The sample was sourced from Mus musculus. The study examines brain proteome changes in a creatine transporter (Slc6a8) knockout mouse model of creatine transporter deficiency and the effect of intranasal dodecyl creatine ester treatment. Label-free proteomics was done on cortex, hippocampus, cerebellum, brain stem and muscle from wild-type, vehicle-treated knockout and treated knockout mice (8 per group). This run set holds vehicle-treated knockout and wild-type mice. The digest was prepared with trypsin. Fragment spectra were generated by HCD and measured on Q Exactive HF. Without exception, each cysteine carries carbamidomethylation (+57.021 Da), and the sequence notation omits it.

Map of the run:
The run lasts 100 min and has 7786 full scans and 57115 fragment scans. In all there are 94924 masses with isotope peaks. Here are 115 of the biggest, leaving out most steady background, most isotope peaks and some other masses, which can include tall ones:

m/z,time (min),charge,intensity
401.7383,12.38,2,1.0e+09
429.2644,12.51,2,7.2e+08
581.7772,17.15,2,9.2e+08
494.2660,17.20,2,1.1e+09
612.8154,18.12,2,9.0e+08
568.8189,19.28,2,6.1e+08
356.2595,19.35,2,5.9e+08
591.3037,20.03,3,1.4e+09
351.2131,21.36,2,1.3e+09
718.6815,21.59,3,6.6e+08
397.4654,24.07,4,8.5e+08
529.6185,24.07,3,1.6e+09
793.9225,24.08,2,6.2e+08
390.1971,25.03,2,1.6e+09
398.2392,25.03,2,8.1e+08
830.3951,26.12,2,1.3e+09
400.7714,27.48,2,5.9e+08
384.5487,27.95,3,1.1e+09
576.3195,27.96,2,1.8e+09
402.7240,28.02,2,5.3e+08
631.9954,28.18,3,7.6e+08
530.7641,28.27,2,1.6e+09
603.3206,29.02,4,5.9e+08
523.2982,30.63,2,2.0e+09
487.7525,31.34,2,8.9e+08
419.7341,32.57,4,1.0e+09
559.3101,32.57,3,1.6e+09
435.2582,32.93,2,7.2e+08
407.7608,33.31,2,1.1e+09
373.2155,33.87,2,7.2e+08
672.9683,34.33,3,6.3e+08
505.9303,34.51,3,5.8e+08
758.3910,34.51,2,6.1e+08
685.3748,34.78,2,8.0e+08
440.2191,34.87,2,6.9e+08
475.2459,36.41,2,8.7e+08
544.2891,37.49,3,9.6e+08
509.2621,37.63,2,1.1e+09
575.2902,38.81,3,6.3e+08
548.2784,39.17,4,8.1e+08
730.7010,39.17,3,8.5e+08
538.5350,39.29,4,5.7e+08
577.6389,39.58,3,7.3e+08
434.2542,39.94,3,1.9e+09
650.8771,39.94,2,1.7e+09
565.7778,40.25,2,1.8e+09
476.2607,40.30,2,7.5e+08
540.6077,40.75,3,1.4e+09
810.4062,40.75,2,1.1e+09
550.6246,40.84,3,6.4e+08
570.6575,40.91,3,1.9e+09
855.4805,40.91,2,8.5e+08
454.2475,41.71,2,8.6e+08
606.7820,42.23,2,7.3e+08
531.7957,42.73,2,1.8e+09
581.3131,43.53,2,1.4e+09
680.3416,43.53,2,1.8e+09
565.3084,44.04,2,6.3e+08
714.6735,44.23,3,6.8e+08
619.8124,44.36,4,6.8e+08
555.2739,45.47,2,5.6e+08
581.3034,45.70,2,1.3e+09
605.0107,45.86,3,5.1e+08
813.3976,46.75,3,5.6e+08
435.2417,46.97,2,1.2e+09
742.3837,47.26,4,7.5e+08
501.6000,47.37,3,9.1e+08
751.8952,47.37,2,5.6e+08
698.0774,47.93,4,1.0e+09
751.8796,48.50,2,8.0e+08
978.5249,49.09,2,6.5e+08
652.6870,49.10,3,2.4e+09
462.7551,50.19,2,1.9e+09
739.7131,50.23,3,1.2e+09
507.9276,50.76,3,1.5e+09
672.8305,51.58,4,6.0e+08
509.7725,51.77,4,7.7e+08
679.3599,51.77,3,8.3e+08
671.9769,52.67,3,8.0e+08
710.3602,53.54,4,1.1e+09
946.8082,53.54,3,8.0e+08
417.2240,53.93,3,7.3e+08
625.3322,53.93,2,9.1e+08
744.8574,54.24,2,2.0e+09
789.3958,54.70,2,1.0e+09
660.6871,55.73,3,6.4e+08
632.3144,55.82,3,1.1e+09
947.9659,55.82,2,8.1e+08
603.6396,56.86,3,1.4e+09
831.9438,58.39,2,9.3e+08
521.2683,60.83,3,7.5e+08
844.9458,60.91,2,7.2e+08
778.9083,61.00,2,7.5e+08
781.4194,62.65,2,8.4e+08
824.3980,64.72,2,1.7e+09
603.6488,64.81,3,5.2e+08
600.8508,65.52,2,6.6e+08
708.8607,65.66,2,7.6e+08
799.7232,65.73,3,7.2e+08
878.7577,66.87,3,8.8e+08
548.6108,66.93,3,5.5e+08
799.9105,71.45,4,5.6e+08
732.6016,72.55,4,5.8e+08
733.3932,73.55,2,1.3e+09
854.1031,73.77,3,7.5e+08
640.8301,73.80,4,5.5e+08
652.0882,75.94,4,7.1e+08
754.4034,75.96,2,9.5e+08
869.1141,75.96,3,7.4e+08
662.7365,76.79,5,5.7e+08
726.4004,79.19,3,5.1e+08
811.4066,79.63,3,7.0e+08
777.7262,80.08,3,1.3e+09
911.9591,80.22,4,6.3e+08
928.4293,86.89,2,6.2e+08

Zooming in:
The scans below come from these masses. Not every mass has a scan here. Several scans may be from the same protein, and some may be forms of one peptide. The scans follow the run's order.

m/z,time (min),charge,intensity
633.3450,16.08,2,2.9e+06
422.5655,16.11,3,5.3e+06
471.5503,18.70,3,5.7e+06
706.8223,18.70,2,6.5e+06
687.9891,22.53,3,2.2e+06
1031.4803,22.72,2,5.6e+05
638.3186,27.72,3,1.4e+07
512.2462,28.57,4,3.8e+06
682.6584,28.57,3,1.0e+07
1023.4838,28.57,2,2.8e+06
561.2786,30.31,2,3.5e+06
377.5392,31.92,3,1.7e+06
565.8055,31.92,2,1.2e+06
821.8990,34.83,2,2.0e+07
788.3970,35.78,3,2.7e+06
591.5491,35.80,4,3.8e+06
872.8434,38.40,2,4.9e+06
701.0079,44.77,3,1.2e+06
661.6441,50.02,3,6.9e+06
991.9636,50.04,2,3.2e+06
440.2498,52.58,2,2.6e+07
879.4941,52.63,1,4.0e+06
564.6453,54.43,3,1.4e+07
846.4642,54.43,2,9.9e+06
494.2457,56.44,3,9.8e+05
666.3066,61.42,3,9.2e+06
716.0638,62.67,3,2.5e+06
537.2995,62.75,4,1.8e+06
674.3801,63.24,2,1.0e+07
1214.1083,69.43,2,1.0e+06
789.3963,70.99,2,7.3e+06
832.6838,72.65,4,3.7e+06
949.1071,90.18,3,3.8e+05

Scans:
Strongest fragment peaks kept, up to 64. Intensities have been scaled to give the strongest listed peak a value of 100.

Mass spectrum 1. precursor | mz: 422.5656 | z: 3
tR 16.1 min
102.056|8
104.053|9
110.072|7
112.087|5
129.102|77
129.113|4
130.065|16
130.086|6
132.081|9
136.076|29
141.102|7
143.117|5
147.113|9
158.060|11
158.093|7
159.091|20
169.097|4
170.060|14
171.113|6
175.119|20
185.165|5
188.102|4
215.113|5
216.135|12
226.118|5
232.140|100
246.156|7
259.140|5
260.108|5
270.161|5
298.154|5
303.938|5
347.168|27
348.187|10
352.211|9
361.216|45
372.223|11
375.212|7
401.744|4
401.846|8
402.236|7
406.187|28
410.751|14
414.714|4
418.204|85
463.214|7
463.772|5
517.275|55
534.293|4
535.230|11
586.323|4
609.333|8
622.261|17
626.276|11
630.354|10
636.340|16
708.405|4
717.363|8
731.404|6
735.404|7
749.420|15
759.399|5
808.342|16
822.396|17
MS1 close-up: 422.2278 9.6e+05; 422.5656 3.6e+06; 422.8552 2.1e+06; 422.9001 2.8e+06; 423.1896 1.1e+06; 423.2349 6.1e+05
Rank 1: SKKYEIVADGR
Probability: 0.99
Identified fragments: y2+ at 232.14, y4+ at 418.20, y5+ at 517.28, imm. Y at 136.08, y3+ at 347.17, y1+ at 175.12, b5+ at 636.34, b6+ at 749.42, b2+ at 216.14, y6+ at 630.35, imm. E at 102.06, b6++ at 375.21, y1-NH3+ at 158.09, int(VA) at 171.11, b6-H2O+ at 731.40, imm. R-NH3 at 112.09, y2-NH3+ at 215.11, int(VA-CO) at 143.12, y7+ at 759.40, y5++ at 259.14, int(KYEI) at 534.29, imm. R at 129.11
Likely interfering peptide: WKKPVYDGGSK, 3+, precursor 422.23. Ions: y1+ at 147.11, y4+ at 348.19, y5+ at 463.21, y6+ at 626.28, y8+ at 822.40

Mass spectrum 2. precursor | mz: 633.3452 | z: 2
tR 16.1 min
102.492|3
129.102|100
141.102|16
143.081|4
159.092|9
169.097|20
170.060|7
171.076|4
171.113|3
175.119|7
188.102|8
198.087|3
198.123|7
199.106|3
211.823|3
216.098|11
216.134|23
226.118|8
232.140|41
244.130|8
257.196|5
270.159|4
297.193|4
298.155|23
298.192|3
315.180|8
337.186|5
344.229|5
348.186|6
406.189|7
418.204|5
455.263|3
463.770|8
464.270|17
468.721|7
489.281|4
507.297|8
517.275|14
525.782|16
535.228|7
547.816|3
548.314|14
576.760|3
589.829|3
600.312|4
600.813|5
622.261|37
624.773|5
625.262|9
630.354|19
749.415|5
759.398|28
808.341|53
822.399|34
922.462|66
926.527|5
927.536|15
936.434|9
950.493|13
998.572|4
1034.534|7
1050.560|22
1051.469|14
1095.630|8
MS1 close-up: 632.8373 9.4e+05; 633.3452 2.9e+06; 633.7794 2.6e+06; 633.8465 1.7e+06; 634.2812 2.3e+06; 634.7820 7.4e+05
Same neutral mass as scan 1, in a different charge state and at about the same time. Shared peaks include scan 1's b2+, b6+, y1+, y2+, y4+, y5+, y6+ and y7+.
Rank 1: SKKYEIVADGR
Probability: 0.99
Identified fragments: y8+ at 922.46, y2+ at 232.14, y7+ at 759.40, b2+ at 216.13, y9+ at 1050.56, y6+ at 630.35, y9++ at 525.78, y5+ at 517.28, b4+ at 507.30, y1+ at 175.12, b2-H2O+ at 198.12, y4+ at 418.20, b3+ at 344.23, b6+ at 749.42, b4-H2O+ at 489.28, b2-NH3+ at 199.11, y10++ at 589.83
Likely interfering peptide: NTDKWSECAR, 2+, precursor 633.78. Ions: b2+ at 216.10, y3+ at 406.19, y4+ at 535.23, y5+ at 622.26, y6+ at 808.34, y7+ at 936.43

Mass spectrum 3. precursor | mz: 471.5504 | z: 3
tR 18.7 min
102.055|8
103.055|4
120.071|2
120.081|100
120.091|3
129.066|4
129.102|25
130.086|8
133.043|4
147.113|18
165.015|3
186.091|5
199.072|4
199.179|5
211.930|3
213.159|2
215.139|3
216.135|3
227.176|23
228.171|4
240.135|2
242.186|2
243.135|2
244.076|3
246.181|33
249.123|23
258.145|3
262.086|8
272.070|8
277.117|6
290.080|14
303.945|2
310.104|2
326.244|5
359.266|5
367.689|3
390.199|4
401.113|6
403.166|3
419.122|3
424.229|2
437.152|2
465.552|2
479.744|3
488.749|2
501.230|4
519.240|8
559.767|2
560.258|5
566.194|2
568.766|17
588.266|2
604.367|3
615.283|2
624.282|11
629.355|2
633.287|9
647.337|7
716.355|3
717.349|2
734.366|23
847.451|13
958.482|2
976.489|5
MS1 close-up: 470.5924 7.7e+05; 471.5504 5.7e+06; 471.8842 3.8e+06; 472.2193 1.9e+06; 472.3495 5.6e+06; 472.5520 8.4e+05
Rank 1: FECEISKENEK
Probability: 0.99
Identified fragments: imm. F at 120.08, y1-H2O+ at 129.10, a2+ at 249.12, y6+ at 734.37, y1+ at 147.11, y9++ at 568.77, int(EC) at 290.08, y7+ at 847.45, y10-H2O++ at 624.28, y10++ at 633.29, imm. E at 102.06, int(EC-CO) at 262.09, y1-NH3+ at 130.09, y4+ at 519.24, int(EC-H2O) at 272.07, y5+ at 647.34, b2+ at 277.12, int(ECE-H2O) at 401.11, y8+ at 976.49, y9-NH3++ at 560.26, y3+ at 390.20, y4-H2O+ at 501.23, imm. C(cam) at 133.04, int(CEI) at 403.17, int(EI-CO) at 215.14, y6++ at 367.69, int(ECE) at 419.12, y8-H2O++ at 479.74, int(SK) at 216.14, y2-H2O+ at 258.15, y6-H2O+ at 716.36, b3+ at 437.15, y8++ at 488.75, y6-NH3+ at 717.35, y7++ at 424.23, y8-H2O+ at 958.48, int(EI) at 243.14, y9-H2O++ at 559.77, p-H2O+++ at 465.55, b4+ at 566.19

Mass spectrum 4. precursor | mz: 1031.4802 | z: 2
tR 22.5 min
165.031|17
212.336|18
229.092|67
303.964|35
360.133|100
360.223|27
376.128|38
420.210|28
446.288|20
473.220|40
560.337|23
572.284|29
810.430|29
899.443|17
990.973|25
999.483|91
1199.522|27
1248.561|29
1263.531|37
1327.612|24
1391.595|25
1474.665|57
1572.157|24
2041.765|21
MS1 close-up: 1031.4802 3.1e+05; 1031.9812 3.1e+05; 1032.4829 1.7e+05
Rank 1: NNMIVVQGDKHQM[Oxidation]MSEGK
Probability: 0.45
Next best: NNMIVVQGDKHQMM[Oxidation]SEGK (confidence 0.45)
These differ only in where the modification sits.
Identified fragments (first sequence): b3+ at 360.13, p-CH4SO++ at 999.48, b2+ at 229.09, b4+ at 473.22, y11+ at 1263.53, b5+ at 572.28, y4+ at 420.21, y12+ at 1391.60

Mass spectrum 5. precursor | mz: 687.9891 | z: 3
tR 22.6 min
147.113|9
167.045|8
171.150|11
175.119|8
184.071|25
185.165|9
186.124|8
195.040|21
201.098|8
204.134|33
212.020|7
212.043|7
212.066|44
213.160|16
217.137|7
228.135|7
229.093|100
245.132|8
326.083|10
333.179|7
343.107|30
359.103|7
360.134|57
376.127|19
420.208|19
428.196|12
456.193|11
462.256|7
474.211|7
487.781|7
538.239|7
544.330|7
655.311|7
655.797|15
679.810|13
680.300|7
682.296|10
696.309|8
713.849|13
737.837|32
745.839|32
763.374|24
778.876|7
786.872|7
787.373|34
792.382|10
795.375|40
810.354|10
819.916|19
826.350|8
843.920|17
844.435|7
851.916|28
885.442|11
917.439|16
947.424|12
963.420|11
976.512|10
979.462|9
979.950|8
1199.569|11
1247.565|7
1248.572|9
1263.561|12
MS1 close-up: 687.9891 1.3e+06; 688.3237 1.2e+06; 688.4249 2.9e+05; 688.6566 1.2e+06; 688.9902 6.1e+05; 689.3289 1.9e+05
Rank 1: NNMIVVQGDKHQM[Oxidation]MSEGK
Probability: 0.50
Next best: NNMIVVQGDKHQMM[Oxidation]SEGK (confidence 0.45)
These differ only in where the modification sits.
Identified fragments (first sequence): b2+ at 229.09, b3+ at 360.13, b2-NH3+ at 212.07, y14++ at 795.38, y2+ at 204.13, y13++ at 745.84, b3-NH3+ at 343.11, y15++ at 851.92, y14-CH4SO++ at 763.37, y4+ at 420.21, y15-CH4SO++ at 819.92, int(IV) at 213.16, y16++ at 917.44, y11+ at 1263.56, y8+ at 963.42, y16-CH4SO++ at 885.44, b4-NH3+ at 456.19, int(IV-CO) at 185.17, y1+ at 147.11, y7+ at 826.35, y12++ at 696.31, y2-H2O+ at 186.12, a2+ at 201.10, int(MI) at 245.13, int(VQ) at 228.14, y14-NH3++ at 786.87, y3+ at 333.18, int(MI-CO) at 217.14

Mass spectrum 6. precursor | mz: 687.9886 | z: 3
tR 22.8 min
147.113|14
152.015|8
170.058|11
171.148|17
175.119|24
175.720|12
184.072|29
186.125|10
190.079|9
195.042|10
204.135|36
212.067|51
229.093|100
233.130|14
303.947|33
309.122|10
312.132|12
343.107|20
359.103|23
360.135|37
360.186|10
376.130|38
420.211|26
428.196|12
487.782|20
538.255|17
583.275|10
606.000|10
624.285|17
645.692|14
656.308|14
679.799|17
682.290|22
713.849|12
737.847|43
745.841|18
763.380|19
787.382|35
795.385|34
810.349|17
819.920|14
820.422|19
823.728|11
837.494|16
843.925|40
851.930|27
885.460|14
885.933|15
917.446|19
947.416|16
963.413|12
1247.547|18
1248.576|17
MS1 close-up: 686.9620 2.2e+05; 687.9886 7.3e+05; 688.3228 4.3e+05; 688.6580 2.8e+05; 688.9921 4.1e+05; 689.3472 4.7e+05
Rank 1: NNM[Oxidation]IVVQGDKHQMMSEGK
Probability: 0.99
Identified fragments: b2+ at 229.09, b2-NH3+ at 212.07, y13++ at 737.85, y15++ at 843.93, b3+ at 376.13, y2+ at 204.14, y14++ at 787.38, y4+ at 420.21, b3-NH3+ at 359.10, y6+ at 682.29, y16++ at 917.45, y11+ at 1247.55, y11++ at 624.29, y9++ at 538.26, y12-NH3++ at 679.80, y7+ at 810.35, y8+ at 947.42, y1+ at 147.11, b3-CH4SO+ at 312.13, y2-H2O+ at 186.13

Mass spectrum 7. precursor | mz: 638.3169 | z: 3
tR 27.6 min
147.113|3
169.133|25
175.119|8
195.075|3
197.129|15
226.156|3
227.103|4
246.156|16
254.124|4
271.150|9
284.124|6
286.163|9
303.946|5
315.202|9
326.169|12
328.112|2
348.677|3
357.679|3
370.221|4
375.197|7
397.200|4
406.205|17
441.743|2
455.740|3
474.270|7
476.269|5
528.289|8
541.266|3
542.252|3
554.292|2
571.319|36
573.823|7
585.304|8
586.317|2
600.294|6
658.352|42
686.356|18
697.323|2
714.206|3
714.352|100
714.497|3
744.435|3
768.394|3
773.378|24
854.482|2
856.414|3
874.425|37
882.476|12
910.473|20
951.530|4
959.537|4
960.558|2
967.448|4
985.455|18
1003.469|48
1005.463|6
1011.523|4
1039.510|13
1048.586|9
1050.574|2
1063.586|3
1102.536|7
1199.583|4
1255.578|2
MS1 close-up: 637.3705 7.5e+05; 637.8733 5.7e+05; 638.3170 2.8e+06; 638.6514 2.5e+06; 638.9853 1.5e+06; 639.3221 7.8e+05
Rank 1: NRVGTGEPVETDSPVEAR
Probability: 0.99
Identified fragments: b7+ at 714.35, y9+ at 1003.47, y6+ at 658.35, y8+ at 874.43, y5+ at 571.32, int(PV-CO) at 169.13, y7+ at 773.38, b9+ at 910.47, a7+ at 686.36, y9-H2O+ at 985.46, b8++ at 406.21, y2+ at 246.16, int(PV) at 197.13, b10+ at 1039.51, int(EPV) at 326.17, a9+ at 882.48, y5++ at 286.16, b2+ at 271.15, b6+ at 585.30, y1+ at 175.12, b5+ at 528.29, y4+ at 474.27, y3+ at 375.20, y10+ at 1102.54, y11++ at 600.29, int(GEP) at 284.12, y11+ at 1199.58, int(EP) at 227.10, b8-H2O++ at 397.20, b2-NH3+ at 254.12, b3+ at 370.22, a10+ at 1011.52, b7-H2O++ at 348.68, y8-H2O+ at 856.41, b9++ at 455.74, b7++ at 357.68, b12+ at 1255.58, b7-NH3+ at 697.32, y5-NH3+ at 554.29
Likely interfering peptide: KPPPPTPMIPAK, 2+, precursor 637.37. Ions: y1+ at 147.11, b2+ at 226.16, y3+ at 315.20, y8+ at 854.48, y9+ at 951.53, b9+ at 959.54, y10+ at 1048.59

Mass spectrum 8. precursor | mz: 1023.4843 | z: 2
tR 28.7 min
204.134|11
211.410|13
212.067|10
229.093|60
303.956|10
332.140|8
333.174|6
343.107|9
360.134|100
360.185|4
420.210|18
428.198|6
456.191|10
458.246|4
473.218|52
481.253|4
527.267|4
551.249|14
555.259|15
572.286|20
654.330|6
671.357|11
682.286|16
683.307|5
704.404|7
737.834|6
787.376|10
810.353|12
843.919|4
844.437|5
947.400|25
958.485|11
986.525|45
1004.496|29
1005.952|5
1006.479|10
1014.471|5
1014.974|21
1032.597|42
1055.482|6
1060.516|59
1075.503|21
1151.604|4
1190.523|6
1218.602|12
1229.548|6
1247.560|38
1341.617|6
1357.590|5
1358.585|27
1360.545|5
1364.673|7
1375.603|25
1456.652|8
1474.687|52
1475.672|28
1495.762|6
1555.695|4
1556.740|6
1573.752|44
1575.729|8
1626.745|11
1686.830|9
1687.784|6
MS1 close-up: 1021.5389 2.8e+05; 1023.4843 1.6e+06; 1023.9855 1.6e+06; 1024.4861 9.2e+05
Relative to scan 6, the neutral mass is about 15.99 Da lighter. Recurring here: that scan's y4+, y6+, y7+, y8+, y11+, y13++, y14++ and y15++. Shifted by that mass: scan 6's b3+ to 360.13.
Rank 1: NNMIVVQGDKHQMMSEGK
Probability: 0.99
Identified fragments: b3+ at 360.13, b2+ at 229.09, b4+ at 473.22, y13+ at 1474.69, y14+ at 1573.75, y11+ at 1247.56, y12-NH3+ at 1358.59, y8+ at 947.40, y12+ at 1375.60, y9+ at 1075.50, p-NH3++ at 1014.97, b5+ at 572.29, y4+ at 420.21, y6+ at 682.29, b5-NH3+ at 555.26, y5+ at 551.25, b11-H2O+ at 1218.60, y7+ at 810.35, b14+ at 1626.75, y2+ at 204.13, b6+ at 671.36, y14++ at 787.38, b2-NH3+ at 212.07, b4-NH3+ at 456.19, y15+ at 1686.83, b3-NH3+ at 343.11, y13-H2O+ at 1456.65, a3+ at 332.14, b12+ at 1364.67, y14-NH3+ at 1556.74, y10+ at 1190.52, b6-NH3+ at 654.33, y13++ at 737.83, y3+ at 333.17, y11-H2O+ at 1229.55, p-H2O++ at 1014.47, y12-H2O+ at 1357.59, int(NMIV) at 458.25, y15++ at 843.92

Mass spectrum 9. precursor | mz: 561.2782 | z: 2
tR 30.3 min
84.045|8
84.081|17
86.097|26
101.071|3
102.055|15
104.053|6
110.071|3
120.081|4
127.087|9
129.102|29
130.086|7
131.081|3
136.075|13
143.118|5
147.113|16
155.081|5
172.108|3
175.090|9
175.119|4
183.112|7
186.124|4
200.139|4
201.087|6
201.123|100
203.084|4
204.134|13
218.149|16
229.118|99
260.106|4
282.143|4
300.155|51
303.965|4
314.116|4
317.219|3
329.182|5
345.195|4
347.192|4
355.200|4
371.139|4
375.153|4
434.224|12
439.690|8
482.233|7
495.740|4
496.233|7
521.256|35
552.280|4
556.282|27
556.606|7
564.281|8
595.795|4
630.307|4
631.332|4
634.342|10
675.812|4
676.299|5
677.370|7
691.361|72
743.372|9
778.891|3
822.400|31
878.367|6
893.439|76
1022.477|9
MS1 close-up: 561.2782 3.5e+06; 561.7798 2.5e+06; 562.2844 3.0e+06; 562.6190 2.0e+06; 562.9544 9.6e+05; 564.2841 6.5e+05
Rank 1: VEAMGISSEAK
Probability: 0.99
Identified fragments: a2+ at 201.12, b2+ at 229.12, y9+ at 893.44, y7+ at 691.36, b3+ at 300.16, y5+ at 521.26, y8+ at 822.40, y1-H2O+ at 129.10, imm. L/I at 86.10, imm. K-NH3 at 84.08, y1+ at 147.11, y2+ at 218.15, imm. E at 102.06, y4+ at 434.22, y6+ at 634.34, int(AM-CO) at 175.09, y10+ at 1022.48, imm. E-H2O at 84.05, y1-NH3+ at 130.09, imm. M at 104.05, int(EA) at 201.09, y3-H2O+ at 329.18, y3+ at 347.19, int(AMG) at 260.11, y2-H2O+ at 200.14, int(SSEA) at 375.15, int(AM) at 203.08, b3-H2O+ at 282.14

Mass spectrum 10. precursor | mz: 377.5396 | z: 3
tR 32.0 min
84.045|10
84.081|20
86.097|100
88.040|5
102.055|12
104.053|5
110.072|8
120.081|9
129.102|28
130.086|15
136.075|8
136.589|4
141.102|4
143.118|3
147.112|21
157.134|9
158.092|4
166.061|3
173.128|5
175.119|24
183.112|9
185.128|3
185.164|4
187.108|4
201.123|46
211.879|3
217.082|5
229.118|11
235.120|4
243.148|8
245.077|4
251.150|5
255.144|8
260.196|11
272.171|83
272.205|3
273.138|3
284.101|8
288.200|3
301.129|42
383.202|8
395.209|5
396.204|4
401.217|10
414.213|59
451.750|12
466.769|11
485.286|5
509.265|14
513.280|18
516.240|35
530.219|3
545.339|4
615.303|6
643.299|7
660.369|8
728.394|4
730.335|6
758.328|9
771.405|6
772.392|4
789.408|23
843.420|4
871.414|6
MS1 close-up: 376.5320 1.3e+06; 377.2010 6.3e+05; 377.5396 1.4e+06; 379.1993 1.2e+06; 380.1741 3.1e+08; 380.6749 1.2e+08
Rank 1: LDIEDREIK
Probability: 0.99
Identified fragments: imm. L/I at 86.10, a2+ at 201.12, y1-H2O+ at 129.10, y6+ at 789.41, y1+ at 147.11, imm. K-NH3 at 84.08, y1-NH3+ at 130.09, y8++ at 509.27, imm. E at 102.06, y7++ at 451.75, y2+ at 260.20, b2+ at 229.12, imm. E-H2O at 84.05, y5+ at 660.37, b7+ at 871.41, y6-H2O+ at 771.41, y6++ at 395.21, imm. D at 88.04, a7+ at 843.42, y4+ at 545.34, int(EDRE) at 530.22

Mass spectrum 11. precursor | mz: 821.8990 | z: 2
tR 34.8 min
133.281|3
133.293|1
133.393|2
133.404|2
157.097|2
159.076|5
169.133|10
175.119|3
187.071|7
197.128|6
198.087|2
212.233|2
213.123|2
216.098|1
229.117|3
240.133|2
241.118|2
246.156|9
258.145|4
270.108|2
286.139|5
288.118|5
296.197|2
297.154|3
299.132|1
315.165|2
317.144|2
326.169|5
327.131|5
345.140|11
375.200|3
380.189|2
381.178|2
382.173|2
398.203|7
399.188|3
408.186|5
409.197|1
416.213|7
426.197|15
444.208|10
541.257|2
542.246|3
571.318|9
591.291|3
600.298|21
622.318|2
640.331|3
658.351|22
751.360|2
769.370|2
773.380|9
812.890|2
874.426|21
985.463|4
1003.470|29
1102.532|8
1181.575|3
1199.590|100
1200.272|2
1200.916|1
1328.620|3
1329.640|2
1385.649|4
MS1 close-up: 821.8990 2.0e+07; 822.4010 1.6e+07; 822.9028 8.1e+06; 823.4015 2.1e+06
Against scan 7, the neutral mass is about 270.15 Da lighter. The peaks in common include scan 7's y5+, y6+, y7+, y8+, y9+, y10+, y11+ and y11++. Moved by the same mass: scan 7's b5+ to 258.15 (b3+ here), b6+ to 315.17 (b4+ here), b7+ to 444.21 (b5+ here), b9+ to 640.33 (b7+ here), b10+ to 769.37 (b8+ here).
Rank 1: VGTGEPVETDSPVEAR
Probability: 0.99
Identified fragments: y11+ at 1199.59, y9+ at 1003.47, y6+ at 658.35, y11++ at 600.30, y8+ at 874.43, b5-H2O+ at 426.20, int(GTGE) at 345.14, b5+ at 444.21, int(PV-CO) at 169.13, y7+ at 773.38, y5+ at 571.32, y2+ at 246.16, y10+ at 1102.53, int(GE) at 187.07, a5+ at 416.21, int(PV) at 197.13, int(GT) at 159.08, int(EPV) at 326.17, int(TGE) at 288.12, b3+ at 258.15, y13+ at 1385.65, b7+ at 640.33, int(DSPV) at 399.19, y11-H2O+ at 1181.58, int(PVETD) at 542.25, y12+ at 1328.62, y11-H2O++ at 591.29, y1+ at 175.12, b4-H2O+ at 297.15, y3+ at 375.20, int(VE) at 229.12, int(GTG-H2O) at 198.09, b7-H2O+ at 622.32, b2+ at 157.10, b8+ at 769.37, b6+ at 541.26, int(TGE-H2O) at 270.11, b3-H2O+ at 240.13, p-H2O++ at 812.89, b4+ at 315.17, b8-H2O+ at 751.36, int(GTG) at 216.10

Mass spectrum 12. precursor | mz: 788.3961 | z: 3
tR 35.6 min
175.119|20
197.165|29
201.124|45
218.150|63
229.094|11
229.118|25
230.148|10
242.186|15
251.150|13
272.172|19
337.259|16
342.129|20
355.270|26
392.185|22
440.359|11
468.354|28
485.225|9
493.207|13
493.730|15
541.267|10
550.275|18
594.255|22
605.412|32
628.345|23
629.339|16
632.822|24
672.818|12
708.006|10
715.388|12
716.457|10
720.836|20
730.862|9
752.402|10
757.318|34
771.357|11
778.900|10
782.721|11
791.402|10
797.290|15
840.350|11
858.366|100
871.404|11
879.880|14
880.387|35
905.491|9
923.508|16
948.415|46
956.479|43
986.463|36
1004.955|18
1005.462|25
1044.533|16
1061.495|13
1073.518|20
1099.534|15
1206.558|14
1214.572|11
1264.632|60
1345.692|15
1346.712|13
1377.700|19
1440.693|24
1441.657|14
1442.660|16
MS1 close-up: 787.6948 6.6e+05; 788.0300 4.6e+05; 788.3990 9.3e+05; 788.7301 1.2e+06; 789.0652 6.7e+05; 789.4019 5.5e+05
Rank 1: KLIIHGCTPEDIKTYTCDAK
Probability: 0.99
Identified fragments: y7+ at 858.37, y2+ at 218.15, b11+ at 1264.63, y16++ at 948.42, y2-NH3+ at 201.12, y8+ at 986.46, y6+ at 757.32, b5+ at 605.41, b4+ at 468.35, b3+ at 355.27, int(DI) at 229.12, y17++ isotope at 1005.46, b11++ at 632.82, y5+ at 594.26, y12++ at 720.84, b18++ at 1073.52, int(PED) at 342.13, y9++ at 550.28, y17++ at 1004.96, b3-H2O+ at 337.26, b8+ at 923.51, y9+ at 1099.53, y8++ at 493.73, b2+ at 242.19, y15++ at 879.88, int(IH) at 251.15, y4+ at 493.21, y18++ at 1061.50, y10+ at 1214.57, y7-H2O+ at 840.35, a4+ at 440.36, p-NH3+++ at 782.72, y13++ at 771.36, y18+++ at 708.01, y9-H2O++ at 541.27, int(KT) at 230.15, b8-H2O+ at 905.49, y8-NH3++ at 485.23

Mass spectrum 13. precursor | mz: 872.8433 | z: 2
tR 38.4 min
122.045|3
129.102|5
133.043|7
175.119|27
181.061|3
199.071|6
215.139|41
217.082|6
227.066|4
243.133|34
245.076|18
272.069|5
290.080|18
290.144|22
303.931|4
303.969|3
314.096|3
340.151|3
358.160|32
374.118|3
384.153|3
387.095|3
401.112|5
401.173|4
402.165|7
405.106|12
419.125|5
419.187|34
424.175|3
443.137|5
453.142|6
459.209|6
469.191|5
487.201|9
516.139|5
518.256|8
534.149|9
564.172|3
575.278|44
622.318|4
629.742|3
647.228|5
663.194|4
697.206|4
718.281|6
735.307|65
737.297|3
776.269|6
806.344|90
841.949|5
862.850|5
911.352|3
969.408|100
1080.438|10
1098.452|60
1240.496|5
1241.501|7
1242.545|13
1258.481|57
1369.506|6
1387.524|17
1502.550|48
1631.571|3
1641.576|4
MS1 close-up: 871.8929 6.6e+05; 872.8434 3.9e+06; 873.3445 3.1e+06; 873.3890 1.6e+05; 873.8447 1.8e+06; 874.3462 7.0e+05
Rank 1: LEDECEYACGVEDR
Probability: 0.99
Identified fragments: y8+ at 969.41, y7+ at 806.34, y6+ at 735.31, y9+ at 1098.45, y10+ at 1258.48, y12+ at 1502.55, y5+ at 575.28, a2+ at 215.14, b2+ at 243.13, y3+ at 419.19, b3+ at 358.16, y1+ at 175.12, y2+ at 290.14, int(ED) at 245.08, int(EC) at 290.08, y11+ at 1387.52, int(DEC) at 405.11, y9-H2O+ at 1080.44, b4+ at 487.20, int(EDEC) at 534.15, y4+ at 518.26, imm. C(cam) at 133.04, y3-NH3+ at 402.17, b6+ at 776.27, a4+ at 459.21, int(ED-CO) at 217.08, int(CEY) at 453.14, y11-H2O+ at 1369.51, y6-NH3+ at 718.28, int(ECE-H2O) at 401.11, b4-H2O+ at 469.19, int(ECE) at 419.13, b5+ at 647.23, int(EC-H2O) at 272.07, int(ED-H2O) at 227.07, y3-H2O+ at 401.17, b3-H2O+ at 340.15, int(DEC-H2O) at 387.10, int(EDE) at 374.12, y10++ at 629.74

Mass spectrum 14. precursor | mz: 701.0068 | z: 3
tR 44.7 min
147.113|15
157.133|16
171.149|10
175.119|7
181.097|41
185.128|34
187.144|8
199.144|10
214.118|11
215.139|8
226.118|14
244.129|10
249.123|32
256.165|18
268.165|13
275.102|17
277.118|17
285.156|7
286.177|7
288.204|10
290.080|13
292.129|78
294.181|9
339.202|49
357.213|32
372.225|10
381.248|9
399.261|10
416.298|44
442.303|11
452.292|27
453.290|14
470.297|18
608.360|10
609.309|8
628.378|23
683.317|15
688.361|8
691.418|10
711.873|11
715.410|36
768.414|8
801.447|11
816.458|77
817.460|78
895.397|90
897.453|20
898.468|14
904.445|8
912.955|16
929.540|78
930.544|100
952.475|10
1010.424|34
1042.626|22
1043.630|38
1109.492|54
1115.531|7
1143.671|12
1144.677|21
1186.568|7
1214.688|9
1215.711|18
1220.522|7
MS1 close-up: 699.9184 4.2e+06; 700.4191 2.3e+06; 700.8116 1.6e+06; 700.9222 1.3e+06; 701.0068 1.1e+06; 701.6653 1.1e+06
Compared with scan 3, the neutral mass is about 688.37 Da heavier. Recurring here: scan 3's b2+ and y1+. Moved by the same mass, divided by the ion's charge: scan 3's y6++ to 711.87 (y11++ here), y7++ to 768.41 (y12++ here), y9++ to 912.96 (y14++ here).
Rank 1: FECEISKENEKVQWFK
Probability: 0.90
Identified fragments: a2+ at 249.12, b2+ at 277.12, y14++ at 912.96, y1+ at 147.11, y11++ at 711.87, y2+ at 294.18, y14-NH3++ at 904.45, y12++ at 768.41
Likely interfering peptide: IAATILTSPDLRK, 2+, precursor 699.92. Ions: b2+ at 185.13, b3+ at 256.17, b4+ at 357.21, y3+ at 416.30, b5+ at 470.30, y5+ at 628.38, y6+ at 715.41, y7+ at 816.46, y8+ at 929.54, y9+ at 1042.63, y10+ at 1143.67

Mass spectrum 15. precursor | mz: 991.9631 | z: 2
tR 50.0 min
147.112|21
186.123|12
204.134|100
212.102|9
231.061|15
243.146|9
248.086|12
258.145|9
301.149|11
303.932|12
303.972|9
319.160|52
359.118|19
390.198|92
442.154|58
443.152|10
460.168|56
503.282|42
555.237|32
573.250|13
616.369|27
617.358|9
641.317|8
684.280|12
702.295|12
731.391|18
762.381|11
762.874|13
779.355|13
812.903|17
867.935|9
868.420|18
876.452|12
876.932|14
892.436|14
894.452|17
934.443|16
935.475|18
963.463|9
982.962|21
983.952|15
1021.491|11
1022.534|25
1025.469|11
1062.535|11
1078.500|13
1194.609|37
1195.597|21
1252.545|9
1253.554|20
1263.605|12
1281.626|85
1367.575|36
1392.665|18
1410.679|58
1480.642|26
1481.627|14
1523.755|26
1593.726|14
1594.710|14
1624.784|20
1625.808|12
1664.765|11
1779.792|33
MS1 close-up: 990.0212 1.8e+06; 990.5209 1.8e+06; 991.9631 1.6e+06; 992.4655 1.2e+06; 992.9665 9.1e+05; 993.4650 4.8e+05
Rank 1: DDQTLESGDKYDIIADGK
Probability: 0.99
Identified fragments: y2+ at 204.13, y4+ at 390.20, y12+ at 1281.63, y13+ at 1410.68, b4-H2O+ at 442.15, b4+ at 460.17, y3+ at 319.16, y5+ at 503.28, y11+ at 1194.61, b12+ at 1367.58, b16+ at 1779.79, b5-H2O+ at 555.24, y6+ at 616.37, b13+ at 1480.64, y14+ at 1523.76, y9+ at 1022.53, y1+ at 147.11, p-H2O++ at 982.96, y15+ at 1624.78, b3+ at 359.12, y16-NH3++ at 868.42, y13-H2O+ at 1392.67, y7+ at 731.39, y15++ at 812.90, y8+ at 894.45, y17++ at 934.44, b2+ at 231.06, y16++ at 876.93, b14+ at 1593.73, b5+ at 573.25, b6+ at 702.30, y2-H2O+ at 186.12, y12-H2O+ at 1263.61, b12++ at 684.28, y8-H2O+ at 876.45, y14++ at 762.38, b15+ at 1664.77, y3-H2O+ at 301.15, b11+ at 1252.55, y16-H2O++ at 867.94, y12++ at 641.32

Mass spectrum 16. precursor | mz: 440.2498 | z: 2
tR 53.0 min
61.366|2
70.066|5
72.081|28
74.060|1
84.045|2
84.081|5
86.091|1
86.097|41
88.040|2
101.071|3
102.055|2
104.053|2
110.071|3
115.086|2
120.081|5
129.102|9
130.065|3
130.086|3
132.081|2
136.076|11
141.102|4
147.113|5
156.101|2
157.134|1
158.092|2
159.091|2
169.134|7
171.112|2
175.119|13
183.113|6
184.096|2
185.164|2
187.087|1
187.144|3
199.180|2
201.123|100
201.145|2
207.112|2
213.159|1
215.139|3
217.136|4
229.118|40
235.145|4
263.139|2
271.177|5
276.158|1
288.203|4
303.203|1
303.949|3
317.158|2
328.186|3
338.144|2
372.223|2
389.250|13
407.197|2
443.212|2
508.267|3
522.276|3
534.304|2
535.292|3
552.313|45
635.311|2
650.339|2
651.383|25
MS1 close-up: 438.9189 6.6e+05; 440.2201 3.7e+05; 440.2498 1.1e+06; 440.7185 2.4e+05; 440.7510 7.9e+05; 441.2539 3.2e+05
Rank 1: DLVYTLR
Probability: 0.98
Identified fragments: a2+ at 201.12, y4+ at 552.31, imm. L/I at 86.10, b2+ at 229.12, imm. V at 72.08, y5+ at 651.38, y3+ at 389.25, y1+ at 175.12, imm. Y at 136.08, y2-NH3+ at 271.18, int(VY-CO) at 235.15, y2+ at 288.20, int(TL-CO) at 187.14, int(TL) at 215.14, b3+ at 328.19, y4-NH3+ at 535.29, y4-H2O+ at 534.30, y3-NH3+ at 372.22, a1+ at 88.04, int(LV-CO) at 185.16, int(VY) at 263.14, y1-NH3+ at 158.09, imm. T at 74.06, int(LV) at 213.16

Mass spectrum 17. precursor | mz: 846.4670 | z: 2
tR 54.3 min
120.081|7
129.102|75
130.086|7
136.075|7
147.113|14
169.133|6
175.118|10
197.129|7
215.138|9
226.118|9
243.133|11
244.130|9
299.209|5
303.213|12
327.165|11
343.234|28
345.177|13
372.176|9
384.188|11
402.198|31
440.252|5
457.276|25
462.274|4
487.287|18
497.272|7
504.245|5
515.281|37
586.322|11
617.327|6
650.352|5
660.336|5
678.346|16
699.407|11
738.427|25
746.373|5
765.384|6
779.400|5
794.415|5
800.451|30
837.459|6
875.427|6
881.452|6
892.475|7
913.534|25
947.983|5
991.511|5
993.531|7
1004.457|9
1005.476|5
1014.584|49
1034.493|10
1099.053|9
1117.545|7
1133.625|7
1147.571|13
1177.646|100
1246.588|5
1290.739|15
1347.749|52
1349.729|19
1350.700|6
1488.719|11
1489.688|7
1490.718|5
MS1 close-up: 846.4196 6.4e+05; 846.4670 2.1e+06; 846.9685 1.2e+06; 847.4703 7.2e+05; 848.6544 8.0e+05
Rank 1: TDKGIYTLTLENPVK
Probability: 0.99
Identified fragments: y10+ at 1177.65, y1-H2O+ at 129.10, y12+ at 1347.75, y9+ at 1014.58, b5+ at 515.28, b4+ at 402.20, y7+ at 800.45, y3+ at 343.23, y13++ at 738.43, y4+ at 457.28, y8+ at 913.53, a5+ at 487.29, b6+ at 678.35, y11+ at 1290.74, y1+ at 147.11, b3+ at 345.18, y5+ at 586.32, int(LE) at 243.13, b3-H2O+ at 327.17, y6+ at 699.41, b4-H2O+ at 384.19, int(TL) at 215.14, int(DK) at 244.13, b9+ at 993.53, b8+ at 892.48, y1-NH3+ at 130.09, imm. Y at 136.08, int(PV) at 197.13, b9++ at 497.27, p-H2O++ at 837.46, int(PV-CO) at 169.13, a6+ at 650.35, b7+ at 779.40, y4-NH3+ at 440.25, int(KGI) at 299.21, b6-H2O+ at 660.34, int(KGIY) at 462.27

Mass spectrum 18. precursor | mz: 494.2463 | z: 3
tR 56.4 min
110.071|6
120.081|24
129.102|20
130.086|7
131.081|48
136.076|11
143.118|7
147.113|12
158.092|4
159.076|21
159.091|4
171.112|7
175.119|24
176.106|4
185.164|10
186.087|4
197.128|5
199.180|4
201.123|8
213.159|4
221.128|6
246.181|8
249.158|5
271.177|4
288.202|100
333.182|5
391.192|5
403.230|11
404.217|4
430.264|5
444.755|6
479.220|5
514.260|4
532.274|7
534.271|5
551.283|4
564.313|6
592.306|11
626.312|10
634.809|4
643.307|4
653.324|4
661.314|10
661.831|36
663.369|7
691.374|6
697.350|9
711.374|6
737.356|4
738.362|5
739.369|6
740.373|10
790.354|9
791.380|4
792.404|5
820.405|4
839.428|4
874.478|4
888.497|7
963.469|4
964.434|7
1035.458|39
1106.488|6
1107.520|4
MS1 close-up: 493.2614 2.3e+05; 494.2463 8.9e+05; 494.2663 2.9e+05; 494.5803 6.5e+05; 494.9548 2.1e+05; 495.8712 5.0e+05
Rank 1: no confident match

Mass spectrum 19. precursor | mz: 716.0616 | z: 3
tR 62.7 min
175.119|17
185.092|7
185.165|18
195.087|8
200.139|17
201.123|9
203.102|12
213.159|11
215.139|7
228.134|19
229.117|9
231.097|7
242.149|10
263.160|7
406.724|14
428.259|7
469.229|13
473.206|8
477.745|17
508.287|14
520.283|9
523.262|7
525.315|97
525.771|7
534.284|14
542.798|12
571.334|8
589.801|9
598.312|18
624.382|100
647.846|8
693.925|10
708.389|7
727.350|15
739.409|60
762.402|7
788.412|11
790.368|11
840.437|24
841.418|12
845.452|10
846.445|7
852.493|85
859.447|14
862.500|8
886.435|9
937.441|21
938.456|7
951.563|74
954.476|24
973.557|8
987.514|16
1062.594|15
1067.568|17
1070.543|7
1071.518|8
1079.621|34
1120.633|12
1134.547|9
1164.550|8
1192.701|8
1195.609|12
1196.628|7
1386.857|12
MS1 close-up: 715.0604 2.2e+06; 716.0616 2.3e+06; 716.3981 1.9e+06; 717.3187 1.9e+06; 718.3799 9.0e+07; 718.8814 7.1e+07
Rank 1: HGKAEGFINLQVIDVPGPVR
Probability: 0.99
Identified fragments: y6+ at 624.38, y5+ at 525.32, y8+ at 852.49, y9+ at 951.56, y7+ at 739.41, y10+ at 1079.62, b8+ at 840.44, b9+ at 954.48, b9-NH3+ at 937.44, int(IN) at 228.13, b11++ at 598.31, int(VI-CO) at 185.17, int(KA) at 200.14, b9++ at 477.75, b10+ at 1067.57, y1+ at 175.12, y10-NH3+ at 1062.59, b7+ at 727.35, b10++ at 534.28, y5-NH3+ at 508.29, b9-NH3++ at 469.23, b11+ at 1195.61, int(VI) at 213.16, int(LQ) at 242.15, int(ID-CO) at 201.12, b11-NH3++ at 589.80, int(ID) at 229.12, b2+ at 195.09, b12++ at 647.85, y11+ at 1192.70, y4+ at 428.26, y5++ at 263.16, b5+ at 523.26, b10-NH3++ at 525.77

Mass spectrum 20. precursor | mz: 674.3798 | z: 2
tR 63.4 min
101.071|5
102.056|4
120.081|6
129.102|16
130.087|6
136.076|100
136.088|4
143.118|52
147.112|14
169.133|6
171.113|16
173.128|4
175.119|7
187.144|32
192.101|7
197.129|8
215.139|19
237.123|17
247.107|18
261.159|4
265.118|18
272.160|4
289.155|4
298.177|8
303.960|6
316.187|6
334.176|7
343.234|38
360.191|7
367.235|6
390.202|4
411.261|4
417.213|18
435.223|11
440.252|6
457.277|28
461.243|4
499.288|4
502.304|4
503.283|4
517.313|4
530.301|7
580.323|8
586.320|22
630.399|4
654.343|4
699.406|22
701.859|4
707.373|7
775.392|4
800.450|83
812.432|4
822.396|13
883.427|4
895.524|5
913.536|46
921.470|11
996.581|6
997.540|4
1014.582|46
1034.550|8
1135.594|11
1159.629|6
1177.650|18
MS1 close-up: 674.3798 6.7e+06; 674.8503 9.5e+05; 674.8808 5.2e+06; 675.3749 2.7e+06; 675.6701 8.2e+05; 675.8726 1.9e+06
Compared with scan 17, this peptide measures about 344.17 Da lighter. The peaks in common include scan 17's y3+, y4+, y5+, y6+, y7+, y8+, y9+ and y10+. Shifted by that mass: scan 17's b5+ to 171.11 (b2+ here), b6+ to 334.18 (b3+ here), b7+ to 435.22 (b4+ here).
Rank 1: GIYTLTLENPVK
Probability: 0.99
Identified fragments: imm. Y at 136.08, y7+ at 800.45, a2+ at 143.12, y8+ at 913.54, y9+ at 1014.58, y3+ at 343.23, int(TL-CO) at 187.14, y4+ at 457.28, y5+ at 586.32, y6+ at 699.41, int(TL) at 215.14, int(YT) at 265.12, int(YT-H2O) at 247.11, y10+ at 1177.65, b4-H2O+ at 417.21, int(YT-CO) at 237.12, y1-H2O+ at 129.10, b2+ at 171.11, y1+ at 147.11, b4+ at 435.22, y10-H2O++ at 580.32, int(TLT-H2O) at 298.18, int(PV) at 197.13, b5-H2O+ at 530.30, b3+ at 334.18, int(PV-CO) at 169.13, y1-NH3+ at 130.09, y10-H2O+ at 1159.63, y4-NH3+ at 440.25, y9-H2O+ at 996.58, int(TLT) at 316.19, y8-H2O+ at 895.52, imm. E at 102.06

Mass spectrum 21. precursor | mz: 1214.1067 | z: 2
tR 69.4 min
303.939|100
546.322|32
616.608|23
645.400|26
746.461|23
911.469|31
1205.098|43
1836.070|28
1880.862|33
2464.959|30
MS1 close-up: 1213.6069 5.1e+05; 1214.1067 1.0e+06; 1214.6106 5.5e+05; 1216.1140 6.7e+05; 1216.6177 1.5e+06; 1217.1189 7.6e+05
Rank 1: TWVLVTDRADSCEFTVTGLQK isolated at M+1
Probability: 0.60
Identified fragments: p-NH3++ at 1205.10, b16+ at 1880.86, y5+ at 546.32, y6+ at 645.40

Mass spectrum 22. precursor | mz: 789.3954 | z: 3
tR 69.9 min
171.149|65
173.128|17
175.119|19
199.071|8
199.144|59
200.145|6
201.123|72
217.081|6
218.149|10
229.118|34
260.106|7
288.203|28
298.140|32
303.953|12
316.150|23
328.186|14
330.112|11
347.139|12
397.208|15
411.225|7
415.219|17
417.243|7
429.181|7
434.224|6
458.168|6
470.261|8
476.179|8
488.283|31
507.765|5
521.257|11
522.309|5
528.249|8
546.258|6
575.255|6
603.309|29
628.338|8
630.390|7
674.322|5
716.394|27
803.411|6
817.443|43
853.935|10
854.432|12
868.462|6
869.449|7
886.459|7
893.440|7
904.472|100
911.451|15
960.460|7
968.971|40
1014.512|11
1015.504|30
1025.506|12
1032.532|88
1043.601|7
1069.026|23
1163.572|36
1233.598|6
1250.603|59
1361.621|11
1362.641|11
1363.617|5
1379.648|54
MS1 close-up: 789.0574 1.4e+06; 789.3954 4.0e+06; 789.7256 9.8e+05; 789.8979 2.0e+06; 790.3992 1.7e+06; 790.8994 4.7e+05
Rank 1: DLSIDDTSQIRVEAMGISSEAK isolated at M+1
Probability: 0.90
Identified fragments: a2+ at 201.12, y18++ at 968.97, b2+ at 229.12, b3-H2O+ at 298.14, y20++ at 1069.03, b3+ at 316.15, y17++ at 911.45, y16++ isotope at 854.43, y19++ at 1025.51, y5+ at 521.26, y2+ at 218.15, y16++ at 853.94, int(AMG) at 260.11, b4-H2O+ at 411.23, y9+ at 893.44, y18-NH3++ at 960.46, y15++ at 803.41, y4+ at 434.22

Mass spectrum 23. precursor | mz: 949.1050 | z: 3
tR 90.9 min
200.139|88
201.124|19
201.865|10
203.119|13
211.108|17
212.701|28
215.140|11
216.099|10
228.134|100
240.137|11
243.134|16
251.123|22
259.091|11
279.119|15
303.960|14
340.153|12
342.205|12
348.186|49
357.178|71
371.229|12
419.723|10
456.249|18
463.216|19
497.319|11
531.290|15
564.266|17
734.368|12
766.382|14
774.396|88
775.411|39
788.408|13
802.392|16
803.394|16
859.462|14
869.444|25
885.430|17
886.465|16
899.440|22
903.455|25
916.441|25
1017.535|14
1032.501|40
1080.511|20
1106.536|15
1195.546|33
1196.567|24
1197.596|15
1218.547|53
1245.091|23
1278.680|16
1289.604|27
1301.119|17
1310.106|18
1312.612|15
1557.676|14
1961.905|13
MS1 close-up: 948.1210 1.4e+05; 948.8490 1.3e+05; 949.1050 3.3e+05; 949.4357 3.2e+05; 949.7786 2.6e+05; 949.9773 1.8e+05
Rank 1: NLEVTETFDGEVSLAWEEPLTDGGSK with a sodium ion in place of a proton (+21.982 Da) (unlocalised)
Probability: 0.40
Identified fragments: b2+ at 228.13, a2+ at 200.14, y8+ at 774.40, b3+ at 357.18, y11+ at 1218.55, y4+ at 348.19, y10+ at 1032.50, y22++ at 1195.55, y12+ at 1289.60, b8-H2O+ at 916.44, y9+ at 903.46, y23++ at 1245.09, y20++ at 1080.51, y5+ at 463.22, int(VT) at 201.12, b4+ at 456.25, y9-H2O+ at 885.43, b2-NH3+ at 211.11, y6+ at 564.27, int(LE) at 243.13, b3-NH3+ at 340.15, int(VSLA) at 371.23, int(LEV) at 342.21, int(LT) at 215.14

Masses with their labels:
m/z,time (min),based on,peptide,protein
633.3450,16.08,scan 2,SKKYEIVADGR,Ttn
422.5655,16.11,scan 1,SKKYEIVADGR,Ttn
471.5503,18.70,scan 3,FECEISKENEK,Ttn
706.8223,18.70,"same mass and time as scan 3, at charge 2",FECEISKENEK,Ttn
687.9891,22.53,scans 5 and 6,NNM[Oxidation]IVVQGDKHQMMSEGK,Ttn
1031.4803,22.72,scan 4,NNMIVVQGDKHQM[Oxidation]MSEGK (site uncertain),Ttn
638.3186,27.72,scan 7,NRVGTGEPVETDSPVEAR,Ttn
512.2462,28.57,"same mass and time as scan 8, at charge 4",NNMIVVQGDKHQMMSEGK,Ttn
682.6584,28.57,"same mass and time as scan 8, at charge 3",NNMIVVQGDKHQMMSEGK,Ttn
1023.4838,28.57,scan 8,NNMIVVQGDKHQMMSEGK,Ttn
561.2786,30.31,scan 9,VEAMGISSEAK,Ttn
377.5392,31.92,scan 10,LDIEDREIK,Ttn
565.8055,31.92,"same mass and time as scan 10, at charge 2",LDIEDREIK,Ttn
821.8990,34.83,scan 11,VGTGEPVETDSPVEAR,Ttn
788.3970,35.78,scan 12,KLIIHGCTPEDIKTYTCDAK,Ttn
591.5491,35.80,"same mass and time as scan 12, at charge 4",KLIIHGCTPEDIKTYTCDAK,Ttn
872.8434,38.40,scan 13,LEDECEYACGVEDR,Ttn
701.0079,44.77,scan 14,FECEISKENEKVQWFK,Ttn
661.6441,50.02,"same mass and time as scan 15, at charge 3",DDQTLESGDKYDIIADGK,Ttn
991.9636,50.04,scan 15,DDQTLESGDKYDIIADGK,Ttn
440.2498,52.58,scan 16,DLVYTLR,Ttn
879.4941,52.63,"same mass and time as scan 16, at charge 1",DLVYTLR,Ttn
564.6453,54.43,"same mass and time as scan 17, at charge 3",TDKGIYTLTLENPVK,Ttn
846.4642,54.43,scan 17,TDKGIYTLTLENPVK,Ttn
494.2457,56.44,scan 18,unknown,-
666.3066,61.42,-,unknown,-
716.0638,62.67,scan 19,HGKAEGFINLQVIDVPGPVR,Ttn
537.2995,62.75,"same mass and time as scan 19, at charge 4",HGKAEGFINLQVIDVPGPVR,Ttn
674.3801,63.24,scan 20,GIYTLTLENPVK,Ttn
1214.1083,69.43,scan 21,TWVLVTDRADSCEFTVTGLQK isolated at M+1 (uncertain),"Ttn, if the peptide is right"
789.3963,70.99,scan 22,DLSIDDTSQIRVEAMGISSEAK isolated at M+1,Ttn
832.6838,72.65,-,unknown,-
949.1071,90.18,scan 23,"NLEVTETFDGEVSLAWEEPLTDGGSK and a sodium ion in place of a proton (+21.982 Da), position not fixed by the fragments (only a guess)","Ttn, if the peptide is right"

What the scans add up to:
- Scans 1, 2, 3, 4, 5, 6, 7, 8, 9, 10, 11, 12, 13, 14, 15, 16, 17, 19, 20 and 22: 16 peptides of Titin (Ttn, A2ASS6). These scans cover residues 13778-13799, 13889-13897, 14116-14126, 14129-14148, 14182-14197, 14376-14393, 14480-14486, 14675-14688, 14736-14753, 14864-14883, 14957-14974 and 15249-15263 of its 35213 residues. Scans 21 and 23 may belong here too.